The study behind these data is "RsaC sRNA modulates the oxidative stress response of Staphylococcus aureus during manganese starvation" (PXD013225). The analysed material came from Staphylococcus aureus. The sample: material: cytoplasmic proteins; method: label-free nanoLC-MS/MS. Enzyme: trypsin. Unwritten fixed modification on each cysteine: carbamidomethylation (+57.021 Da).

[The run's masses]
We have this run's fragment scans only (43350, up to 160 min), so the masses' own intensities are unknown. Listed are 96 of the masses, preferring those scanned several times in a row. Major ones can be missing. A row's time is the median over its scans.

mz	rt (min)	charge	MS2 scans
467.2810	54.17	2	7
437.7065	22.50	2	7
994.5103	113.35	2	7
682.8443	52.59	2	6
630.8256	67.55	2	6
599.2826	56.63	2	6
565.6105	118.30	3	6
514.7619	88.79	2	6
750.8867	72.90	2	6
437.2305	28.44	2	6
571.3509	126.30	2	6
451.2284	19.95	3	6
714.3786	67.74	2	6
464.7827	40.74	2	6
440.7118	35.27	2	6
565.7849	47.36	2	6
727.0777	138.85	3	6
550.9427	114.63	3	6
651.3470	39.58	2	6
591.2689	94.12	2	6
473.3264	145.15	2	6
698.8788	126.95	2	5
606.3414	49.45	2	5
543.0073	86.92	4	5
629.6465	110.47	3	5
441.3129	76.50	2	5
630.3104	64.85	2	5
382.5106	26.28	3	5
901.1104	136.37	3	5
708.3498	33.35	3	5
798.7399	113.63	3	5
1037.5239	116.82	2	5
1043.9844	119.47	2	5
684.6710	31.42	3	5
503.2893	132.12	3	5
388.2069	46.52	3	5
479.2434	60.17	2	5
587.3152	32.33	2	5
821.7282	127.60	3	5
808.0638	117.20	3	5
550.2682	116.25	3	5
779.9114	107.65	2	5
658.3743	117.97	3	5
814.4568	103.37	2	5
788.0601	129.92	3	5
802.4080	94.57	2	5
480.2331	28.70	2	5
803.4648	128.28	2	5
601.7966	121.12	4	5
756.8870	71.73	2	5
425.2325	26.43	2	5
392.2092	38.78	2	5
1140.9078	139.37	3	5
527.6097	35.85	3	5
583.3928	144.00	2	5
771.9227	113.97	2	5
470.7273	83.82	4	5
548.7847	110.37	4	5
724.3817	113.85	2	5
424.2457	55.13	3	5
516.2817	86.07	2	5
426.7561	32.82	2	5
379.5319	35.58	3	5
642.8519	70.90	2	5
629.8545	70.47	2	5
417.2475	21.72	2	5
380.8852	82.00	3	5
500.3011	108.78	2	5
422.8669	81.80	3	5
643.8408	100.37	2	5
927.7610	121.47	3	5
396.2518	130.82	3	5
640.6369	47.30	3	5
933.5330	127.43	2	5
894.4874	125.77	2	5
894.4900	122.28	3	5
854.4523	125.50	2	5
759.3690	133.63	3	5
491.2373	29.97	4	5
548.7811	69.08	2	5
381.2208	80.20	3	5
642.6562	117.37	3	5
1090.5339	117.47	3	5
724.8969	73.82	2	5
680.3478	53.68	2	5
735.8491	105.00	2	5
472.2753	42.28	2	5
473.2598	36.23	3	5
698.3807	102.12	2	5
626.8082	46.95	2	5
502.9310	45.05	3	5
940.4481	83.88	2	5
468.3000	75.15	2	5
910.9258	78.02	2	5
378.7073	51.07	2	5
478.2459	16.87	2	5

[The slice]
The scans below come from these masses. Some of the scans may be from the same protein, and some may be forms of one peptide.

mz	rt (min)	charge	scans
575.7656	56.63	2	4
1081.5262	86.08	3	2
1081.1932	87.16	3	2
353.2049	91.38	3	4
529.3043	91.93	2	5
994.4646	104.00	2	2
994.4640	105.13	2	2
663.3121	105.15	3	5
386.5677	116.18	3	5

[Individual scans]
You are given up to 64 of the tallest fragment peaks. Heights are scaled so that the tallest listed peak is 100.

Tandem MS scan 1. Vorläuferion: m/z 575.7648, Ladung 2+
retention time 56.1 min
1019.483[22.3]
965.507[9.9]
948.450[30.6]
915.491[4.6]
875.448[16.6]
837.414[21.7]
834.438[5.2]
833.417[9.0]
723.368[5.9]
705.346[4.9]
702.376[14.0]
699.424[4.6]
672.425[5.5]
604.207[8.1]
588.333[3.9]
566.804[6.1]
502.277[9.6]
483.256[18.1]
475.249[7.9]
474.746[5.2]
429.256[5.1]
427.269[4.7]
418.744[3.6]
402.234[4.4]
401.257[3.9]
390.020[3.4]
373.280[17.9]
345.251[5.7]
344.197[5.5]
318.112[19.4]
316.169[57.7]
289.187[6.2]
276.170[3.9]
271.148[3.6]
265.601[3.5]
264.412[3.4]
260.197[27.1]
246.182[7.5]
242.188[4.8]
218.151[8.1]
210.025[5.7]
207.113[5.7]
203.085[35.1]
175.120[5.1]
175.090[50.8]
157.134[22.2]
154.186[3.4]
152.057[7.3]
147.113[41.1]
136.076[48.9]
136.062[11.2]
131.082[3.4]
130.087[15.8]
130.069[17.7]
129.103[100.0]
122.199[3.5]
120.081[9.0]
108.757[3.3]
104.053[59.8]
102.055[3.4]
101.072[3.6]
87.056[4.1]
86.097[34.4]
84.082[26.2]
Identified fragments: y1 +K (147.113); y2 +V (246.182); y3 +V (345.251); y5 +NE (588.333); y6 +N (702.376); y7 +M (833.417); y8 +D (948.450); y9 +A (1019.483); b2 +MA (203.085); b3 +D (318.112); y1-H2O (129.103); y1-NH3 (130.087); a2 (175.090); imm. K-NH3 (84.082); imm. N (87.056); imm. E (102.055); imm. M (104.053)
Candidate: MADMNNEVVK - almost certain
Likely interfering peptide: AIKNTFGEAAK, 2+, precursor 575.32. Ions: y2 (218.151); y3 (289.187); b4 (427.269); y5 (475.249); y7 (723.368); y8 (837.414); y9 (965.507)

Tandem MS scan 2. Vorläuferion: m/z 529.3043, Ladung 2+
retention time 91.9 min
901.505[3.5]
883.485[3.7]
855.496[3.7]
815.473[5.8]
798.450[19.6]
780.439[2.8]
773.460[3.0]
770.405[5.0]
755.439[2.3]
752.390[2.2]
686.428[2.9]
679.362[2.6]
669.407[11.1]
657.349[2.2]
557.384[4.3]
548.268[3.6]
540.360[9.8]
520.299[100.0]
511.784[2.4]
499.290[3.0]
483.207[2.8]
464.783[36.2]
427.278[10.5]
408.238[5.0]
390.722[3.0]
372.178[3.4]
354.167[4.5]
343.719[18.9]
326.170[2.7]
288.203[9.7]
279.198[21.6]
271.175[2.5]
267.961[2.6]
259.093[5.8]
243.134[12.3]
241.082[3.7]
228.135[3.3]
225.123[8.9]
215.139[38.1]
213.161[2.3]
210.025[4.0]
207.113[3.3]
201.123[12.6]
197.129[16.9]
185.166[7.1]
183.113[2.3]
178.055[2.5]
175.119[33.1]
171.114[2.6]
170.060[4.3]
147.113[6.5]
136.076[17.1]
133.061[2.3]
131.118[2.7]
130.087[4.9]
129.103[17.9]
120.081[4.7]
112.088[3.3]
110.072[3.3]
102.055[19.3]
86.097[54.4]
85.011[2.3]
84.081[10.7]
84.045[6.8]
Identified fragments: y1 +R (175.119); y2 +L (288.203); y4 +LR (557.384); y4^2 (279.198); y5 +E (686.428); y5^2 (343.719); y6 +E (815.473); y6^2 (408.238); y7^2 +L (464.783); b2 +EL (243.134); b3 +E (372.178); b6 +ELR (770.405); b7 +L (883.485); y2-NH3 (271.175); y3-NH3 (427.278); y4-NH3 (540.360); y5-NH3 (669.407); y6-NH3 (798.450); b2-H2O (225.123); b3-H2O (354.167); b4-H2O (483.207); b6-H2O (752.390); a1 (102.055); a2 (215.139); a7 (855.496); parent-H2O^2 (520.299); internal EE-H2O (241.082); internal EE (259.093); imm. E-H2O (84.045); imm. L/I (86.097); imm. R-NH3 (112.088)
Candidate: ELEELRLR - almost certain

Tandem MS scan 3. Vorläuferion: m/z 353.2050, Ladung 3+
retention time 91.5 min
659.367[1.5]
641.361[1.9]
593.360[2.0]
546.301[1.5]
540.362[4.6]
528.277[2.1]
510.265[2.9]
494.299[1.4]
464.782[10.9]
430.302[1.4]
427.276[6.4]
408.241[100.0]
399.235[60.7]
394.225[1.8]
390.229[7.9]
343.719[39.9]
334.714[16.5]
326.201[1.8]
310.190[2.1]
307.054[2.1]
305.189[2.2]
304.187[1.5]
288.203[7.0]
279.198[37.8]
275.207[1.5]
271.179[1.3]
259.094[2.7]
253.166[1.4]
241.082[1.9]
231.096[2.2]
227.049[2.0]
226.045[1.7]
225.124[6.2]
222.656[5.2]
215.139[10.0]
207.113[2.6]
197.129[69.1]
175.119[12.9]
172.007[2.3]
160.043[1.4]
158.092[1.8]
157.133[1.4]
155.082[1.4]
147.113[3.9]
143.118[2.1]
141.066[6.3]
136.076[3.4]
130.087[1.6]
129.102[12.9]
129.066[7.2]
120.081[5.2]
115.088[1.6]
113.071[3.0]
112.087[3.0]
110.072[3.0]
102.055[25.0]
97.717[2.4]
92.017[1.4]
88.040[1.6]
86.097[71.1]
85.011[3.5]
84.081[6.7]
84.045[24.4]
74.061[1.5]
The same neutral mass as scan 2, in a different charge state and at about the same time. Shared peaks include that scan's y1, y2, y4^2, y5^2, y6^2 and y7^2.
Identified fragments: y1 +R (175.119); y2 +L (288.203); y3^2 +R (222.656); y4^2 +L (279.198); y5^2 +E (343.719); y6^2 +E (408.241); y7^2 +L (464.782); y7^3 (310.190); y1-NH3 (158.092); y2-NH3 (271.179); y3-NH3 (427.276); y4-NH3 (540.362); y5-H2O^2 (334.714); y6-H2O^2 (399.235); b2-H2O (225.124); a1 (102.055); a2 (215.139); internal EE-CO (231.096); internal EE-H2O (241.082); internal EE (259.094); internal EELR (528.277); imm. E-H2O (84.045); imm. L/I (86.097); imm. R-NH3 (112.087)
Candidate: ELEELRLR - almost certain

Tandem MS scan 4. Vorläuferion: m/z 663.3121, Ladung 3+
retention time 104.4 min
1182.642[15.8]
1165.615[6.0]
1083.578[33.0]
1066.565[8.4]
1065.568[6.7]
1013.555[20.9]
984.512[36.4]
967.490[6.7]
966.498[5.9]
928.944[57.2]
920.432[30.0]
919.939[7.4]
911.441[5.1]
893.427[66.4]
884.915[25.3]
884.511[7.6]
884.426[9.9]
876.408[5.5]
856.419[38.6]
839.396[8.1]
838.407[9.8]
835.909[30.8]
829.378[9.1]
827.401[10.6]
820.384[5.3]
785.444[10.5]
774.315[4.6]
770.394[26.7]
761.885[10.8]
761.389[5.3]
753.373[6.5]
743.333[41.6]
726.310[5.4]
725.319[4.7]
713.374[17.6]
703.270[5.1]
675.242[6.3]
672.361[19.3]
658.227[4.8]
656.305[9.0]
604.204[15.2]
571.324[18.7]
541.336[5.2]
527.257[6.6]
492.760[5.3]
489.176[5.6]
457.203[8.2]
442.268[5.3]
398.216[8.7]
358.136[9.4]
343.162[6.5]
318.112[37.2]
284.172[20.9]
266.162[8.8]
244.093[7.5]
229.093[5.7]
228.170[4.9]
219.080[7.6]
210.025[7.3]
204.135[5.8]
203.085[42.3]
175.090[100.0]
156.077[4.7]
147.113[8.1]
Compared with scan 1, the neutral mass is about 837.40 Da heavier. The peaks in common include that scan's b2, b3 and y1. Moved by the same mass: that scan's y2 to 1083.578 (y9 here), y3 to 1182.642 (y10 here).
Identified fragments: y1 +K (147.113); y2 +H (284.172); y3 +N (398.216); y4 +E (527.257); y5 +E (656.305); y6 +S (743.333); y7 +L (856.419); y8 +K (984.512); y8^2 (492.760); y9 +V (1083.578); y10 +V (1182.642); y12^2 +NE (713.374); y13^2 +N (770.394); y14^2 +M (835.909); y15^2 +D (893.427); y16^2 +A (928.944); b2 +MA (203.085); b3 +D (318.112); y2-H2O (266.162); y6-H2O (725.319); y6-NH3 (726.310); y7-H2O (838.407); y7-NH3 (839.396); y8-H2O (966.498); y8-NH3 (967.490); y9-H2O (1065.568); y9-NH3 (1066.565); y10-NH3 (1165.615); y13-H2O^2 (761.389); y13-NH3^2 (761.885); y14-NH3^2 (827.401); y15-H2O^2 (884.426); y15-NH3^2 (884.915); y16-H2O^2 (919.939); y16-NH3^2 (920.432); a2 (175.090); internal VK (228.170); internal NN (229.093); internal NE (244.093); internal NEV (343.162); internal NNE (358.136); internal NNEV (457.203); internal MNNE (489.176)
Candidate: MADMNNEVVKLSEENHK - almost certain

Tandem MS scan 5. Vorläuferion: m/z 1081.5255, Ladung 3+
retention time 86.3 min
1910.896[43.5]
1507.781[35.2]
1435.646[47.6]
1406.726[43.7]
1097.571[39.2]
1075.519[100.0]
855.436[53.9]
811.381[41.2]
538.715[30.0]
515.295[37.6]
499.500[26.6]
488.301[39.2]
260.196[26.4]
Identified fragments: y2 +LK (260.196); y4 +DI (488.301); y13 (1406.726); y14 +T (1507.781); y18 (1910.896); b5 (515.295); b8 +PQD (855.436); b10 +NK (1097.571); parent-NH3^3 (1075.519)
Candidate: VATSRPQDNKSFSSN(+0.98)NTTTNTSSNNVDILK via the M+1 peak - about even; VATSRPQDNKSFSSNN(+0.98)TTTNTSSNNVDILK via the M+1 peak - less likely; VATSRPQDNKSFSSNNTTTN(+0.98)TSSNNVDILK via the M+1 peak - less likely; VATSRPQDNKSFSSNNTTTNTSSN(+0.98)NVDILK via the M+1 peak - less likely

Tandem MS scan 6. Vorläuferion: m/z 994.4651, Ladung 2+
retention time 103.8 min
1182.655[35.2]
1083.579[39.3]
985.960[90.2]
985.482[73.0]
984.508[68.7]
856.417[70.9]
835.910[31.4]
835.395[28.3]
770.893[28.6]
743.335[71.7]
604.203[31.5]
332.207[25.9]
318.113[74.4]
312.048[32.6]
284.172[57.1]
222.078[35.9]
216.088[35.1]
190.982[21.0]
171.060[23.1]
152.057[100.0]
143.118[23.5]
Same neutral mass as scan 4, at another charge. Shared peaks include that scan's b3, y2, y6, y7, y8, y9, y10 and y14^2.
Identified fragments: y2 +HK (284.172); y6 (743.335); y7 +L (856.417); y8 +K (984.508); y9 +V (1083.579); y10 +V (1182.655); y14^2 (835.910); b3 +MAD (318.113); parent-NH3^2 (985.960)
Candidate: MADMNNEVVKLSEENHK - highly likely

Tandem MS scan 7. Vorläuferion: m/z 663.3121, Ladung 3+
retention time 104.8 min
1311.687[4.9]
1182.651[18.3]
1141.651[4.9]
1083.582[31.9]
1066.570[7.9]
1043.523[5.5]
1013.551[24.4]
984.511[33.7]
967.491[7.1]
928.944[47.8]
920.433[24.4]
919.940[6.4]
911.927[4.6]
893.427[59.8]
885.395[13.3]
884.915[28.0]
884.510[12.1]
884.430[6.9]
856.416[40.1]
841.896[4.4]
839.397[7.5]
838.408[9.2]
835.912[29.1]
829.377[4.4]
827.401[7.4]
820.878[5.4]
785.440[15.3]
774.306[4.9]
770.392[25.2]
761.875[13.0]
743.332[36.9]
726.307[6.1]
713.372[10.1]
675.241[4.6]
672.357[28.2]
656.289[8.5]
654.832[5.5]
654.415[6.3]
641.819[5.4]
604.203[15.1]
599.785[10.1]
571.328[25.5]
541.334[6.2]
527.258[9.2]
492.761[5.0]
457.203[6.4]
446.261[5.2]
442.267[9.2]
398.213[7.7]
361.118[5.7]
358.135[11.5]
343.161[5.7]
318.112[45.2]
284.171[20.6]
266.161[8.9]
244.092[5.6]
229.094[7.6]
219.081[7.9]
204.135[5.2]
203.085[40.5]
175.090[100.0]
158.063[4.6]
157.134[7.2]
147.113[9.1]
Same precursor as scan 4 and at about the same time. The peaks in common include scan 4's y8^2, y9, y10, y12^2, y13^2, y14^2, y15^2 and y16^2.
Identified fragments: y1 +K (147.113); y2 +H (284.171); y3 +N (398.213); y4 +E (527.258); y6 +SE (743.332); y7 +L (856.416); y8 +K (984.511); y8^2 (492.761); y9 +V (1083.582); y10 +V (1182.651); y11 +E (1311.687); y12^2 +N (713.372); y13^2 +N (770.392); y14^2 +M (835.912); y15^2 +D (893.427); y16^2 +A (928.944); b2 +MA (203.085); b3 +D (318.112); y2-H2O (266.161); y6-NH3 (726.307); y7-H2O (838.408); y7-NH3 (839.397); y8-NH3 (967.491); y13-NH3^2 (761.875); y14-NH3^2 (827.401); y15-NH3^2 (884.915); y16-H2O^2 (919.940); y16-NH3^2 (920.433); a2 (175.090); internal NN (229.094); internal NE (244.092); internal NEV (343.161); internal NNE (358.135); internal DMN (361.118); internal NNEV (457.203)
Candidate: MADMNNEVVKLSEENHK - almost certain

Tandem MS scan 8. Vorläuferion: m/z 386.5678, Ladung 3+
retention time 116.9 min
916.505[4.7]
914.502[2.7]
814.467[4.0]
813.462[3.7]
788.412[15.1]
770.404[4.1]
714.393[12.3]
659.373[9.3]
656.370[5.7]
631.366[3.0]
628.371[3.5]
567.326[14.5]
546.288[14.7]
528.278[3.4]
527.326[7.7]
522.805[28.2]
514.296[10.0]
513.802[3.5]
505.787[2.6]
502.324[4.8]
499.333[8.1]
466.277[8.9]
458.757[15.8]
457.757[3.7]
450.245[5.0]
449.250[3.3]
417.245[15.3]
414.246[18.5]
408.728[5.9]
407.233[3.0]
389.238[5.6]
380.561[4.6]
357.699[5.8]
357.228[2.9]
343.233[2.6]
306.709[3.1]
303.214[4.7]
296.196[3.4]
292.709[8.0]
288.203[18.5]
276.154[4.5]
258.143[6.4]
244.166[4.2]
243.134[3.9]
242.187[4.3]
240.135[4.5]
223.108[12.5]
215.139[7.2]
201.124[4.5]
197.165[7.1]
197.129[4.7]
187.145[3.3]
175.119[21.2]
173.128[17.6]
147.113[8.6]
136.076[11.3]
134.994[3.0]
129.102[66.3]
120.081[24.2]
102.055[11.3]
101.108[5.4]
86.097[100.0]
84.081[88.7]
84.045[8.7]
Identified fragments: y1 +R (175.119); y2 +L (288.203); y3 +E (417.245); y4 +E (546.288); y5 +L (659.373); y6 +E (788.412); y7 +K (916.505); y7^2 (458.757); y8^2 +K (522.805); b2 +LK (242.187); b4 +KE (499.333); b5^2 +L (306.709); y4-H2O (528.278); y6-H2O (770.404); y7-NH3^2 (450.245); y8-H2O^2 (513.802); y8-NH3^2 (514.296); parent-H2O^3 (380.561); imm. E-H2O (84.045); imm. K-NH3 (84.081); imm. L/I (86.097); imm. K (101.108); imm. E (102.055)
Candidate: LKKELEELR - almost certain

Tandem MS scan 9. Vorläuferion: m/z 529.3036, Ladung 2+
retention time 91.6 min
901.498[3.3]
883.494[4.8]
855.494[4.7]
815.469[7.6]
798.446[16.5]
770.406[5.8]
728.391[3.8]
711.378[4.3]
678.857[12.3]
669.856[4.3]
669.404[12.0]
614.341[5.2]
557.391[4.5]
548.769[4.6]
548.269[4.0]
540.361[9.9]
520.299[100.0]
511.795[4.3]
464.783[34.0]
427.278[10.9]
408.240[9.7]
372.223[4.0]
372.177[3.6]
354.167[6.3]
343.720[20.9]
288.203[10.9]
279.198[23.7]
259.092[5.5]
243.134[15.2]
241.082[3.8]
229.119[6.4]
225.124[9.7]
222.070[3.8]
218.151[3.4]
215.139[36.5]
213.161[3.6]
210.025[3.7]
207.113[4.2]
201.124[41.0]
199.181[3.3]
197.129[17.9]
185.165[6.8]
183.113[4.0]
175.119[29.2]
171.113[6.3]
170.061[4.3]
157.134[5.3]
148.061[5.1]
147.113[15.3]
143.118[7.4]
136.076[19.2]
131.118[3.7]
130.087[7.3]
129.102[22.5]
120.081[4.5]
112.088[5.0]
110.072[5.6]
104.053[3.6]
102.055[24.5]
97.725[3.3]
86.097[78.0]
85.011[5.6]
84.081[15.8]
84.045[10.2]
The same neutral mass as scan 3, at another charge and at about the same time. Recurring here: that scan's y1, y2, y4^2, y5^2, y6^2 and y7^2.
Identified fragments: y1 +R (175.119); y2 +L (288.203); y4 +LR (557.391); y4^2 (279.198); y5^2 +E (343.720); y6 +E (815.469); y6^2 (408.240); y7^2 +L (464.783); b2 +EL (243.134); b3 +E (372.177); b6 +ELR (770.406); b7 +L (883.494); y3-NH3 (427.278); y4-NH3 (540.361); y5-NH3 (669.404); y6-NH3 (798.446); b2-H2O (225.124); b3-H2O (354.167); a1 (102.055); a2 (215.139); a7 (855.494); parent-H2O^2 (520.299); internal EE-H2O (241.082); internal EE (259.092); imm. E-H2O (84.045); imm. L/I (86.097); imm. R-NH3 (112.088)
Candidate: ELEELRLR - almost certain

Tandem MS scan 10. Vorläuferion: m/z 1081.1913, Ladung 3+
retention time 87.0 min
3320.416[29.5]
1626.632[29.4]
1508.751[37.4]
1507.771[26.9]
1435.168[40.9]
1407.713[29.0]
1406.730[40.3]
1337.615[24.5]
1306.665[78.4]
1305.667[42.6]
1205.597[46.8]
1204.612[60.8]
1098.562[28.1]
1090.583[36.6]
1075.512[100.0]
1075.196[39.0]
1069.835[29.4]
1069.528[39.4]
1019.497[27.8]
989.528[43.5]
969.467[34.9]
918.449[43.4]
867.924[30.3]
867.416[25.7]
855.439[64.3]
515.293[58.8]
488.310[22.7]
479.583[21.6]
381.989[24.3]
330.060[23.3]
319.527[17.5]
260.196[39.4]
Identified fragments: y2 +LK (260.196); y4 +DI (488.310); y9 (989.528); y10 +T (1090.583); y11 +N (1204.612); y12 +T (1305.667); y13 +T (1406.730); y14 +T (1507.771); b5 (515.293); b8 +PQD (855.439); b10 +N(+0.98)K (1098.562); b16^2 (867.924); b17^2 +T (918.449); b19^2 +TT (1019.497); b27^2 (1435.168); parent-H2O^3 (1075.196); parent-NH3^3 (1075.512)
Candidate: VATSRPQDN(+0.98)KSFSSNNTTTNTSSNNVDILK - about even; VATSRPQDNKSFSSN(+0.98)NTTTNTSSNNVDILK - less likely; VATSRPQDNKSFSSNN(+0.98)TTTNTSSNNVDILK - less likely

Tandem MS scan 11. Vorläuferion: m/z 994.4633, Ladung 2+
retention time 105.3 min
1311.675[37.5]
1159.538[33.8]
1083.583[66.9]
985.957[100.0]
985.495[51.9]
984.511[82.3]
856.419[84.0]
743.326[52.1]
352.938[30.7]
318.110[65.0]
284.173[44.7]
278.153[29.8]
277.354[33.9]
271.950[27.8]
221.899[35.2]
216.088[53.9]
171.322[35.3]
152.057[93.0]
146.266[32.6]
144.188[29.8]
Same neutral mass as scan 4, at another charge. The peaks in common include scan 4's b3, y2, y6, y7, y8 and y9.
Identified fragments: y2 +HK (284.173); y6 (743.326); y7 +L (856.419); y8 +K (984.511); y9 +V (1083.583); y11 +EV (1311.675); b3 +MAD (318.110); parent-NH3^2 (985.957)
Candidate: MADMNNEVVKLSEENHK - highly likely

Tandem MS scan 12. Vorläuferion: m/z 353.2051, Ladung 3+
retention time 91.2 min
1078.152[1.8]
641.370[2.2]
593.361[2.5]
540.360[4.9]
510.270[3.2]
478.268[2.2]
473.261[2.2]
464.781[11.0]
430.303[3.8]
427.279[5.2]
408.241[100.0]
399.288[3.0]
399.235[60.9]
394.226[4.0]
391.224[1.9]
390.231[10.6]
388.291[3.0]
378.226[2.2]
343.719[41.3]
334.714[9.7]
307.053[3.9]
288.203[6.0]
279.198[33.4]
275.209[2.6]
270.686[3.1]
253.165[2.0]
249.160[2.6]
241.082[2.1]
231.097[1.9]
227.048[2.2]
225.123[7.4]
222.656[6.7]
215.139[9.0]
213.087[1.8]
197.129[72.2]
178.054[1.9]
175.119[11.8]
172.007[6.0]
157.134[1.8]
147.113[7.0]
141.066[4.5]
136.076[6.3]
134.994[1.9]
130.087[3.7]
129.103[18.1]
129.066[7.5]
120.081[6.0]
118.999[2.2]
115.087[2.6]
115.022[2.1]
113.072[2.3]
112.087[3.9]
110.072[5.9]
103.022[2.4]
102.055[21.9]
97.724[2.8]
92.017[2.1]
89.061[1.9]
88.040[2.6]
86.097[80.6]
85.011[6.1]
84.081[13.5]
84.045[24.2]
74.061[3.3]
Same precursor as scan 3 and at about the same time. The peaks in common include that scan's y1, y2, y3^2, y4^2, y5^2, y6^2 and y7^2.
Identified fragments: y1 +R (175.119); y2 +L (288.203); y3^2 +R (222.656); y4^2 +L (279.198); y5^2 +E (343.719); y6^2 +E (408.241); y7^2 +L (464.781); y3-NH3 (427.279); y4-NH3 (540.360); y4-NH3^2 (270.686); y5-H2O^2 (334.714); y6-H2O^2 (399.235); b2-H2O (225.123); a1 (102.055); a2 (215.139); imm. E-H2O (84.045); imm. L/I (86.097); imm. R-NH3 (112.087)
Candidate: ELEELRLR - almost certain

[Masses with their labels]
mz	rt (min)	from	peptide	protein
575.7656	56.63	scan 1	MADMNNEVVK	gpsB
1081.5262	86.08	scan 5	VATSRPQDNKSFSSN(+0.98)NTTTNTSSNNVDILK via the M+1 peak (only a guess)	gpsB, if the peptide is right
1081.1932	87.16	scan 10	VATSRPQDN(+0.98)KSFSSNNTTTNTSSNNVDILK (only a guess)	gpsB, if the peptide is right
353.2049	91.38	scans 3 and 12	ELEELRLR	gpsB
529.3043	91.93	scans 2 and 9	ELEELRLR	gpsB
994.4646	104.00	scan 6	MADMNNEVVKLSEENHK	gpsB
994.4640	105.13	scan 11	MADMNNEVVKLSEENHK	gpsB
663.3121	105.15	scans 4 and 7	MADMNNEVVKLSEENHK	gpsB
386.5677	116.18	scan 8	LKKELEELR	gpsB

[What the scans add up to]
- Scans 1, 2, 3, 4, 6, 7, 8, 9, 11 and 12: 4 peptides of Cell cycle protein GpsB (gpsB, Q99U42). These scans cover residues 45-72 of its 114 residues. Scans 5 and 10 may belong here too.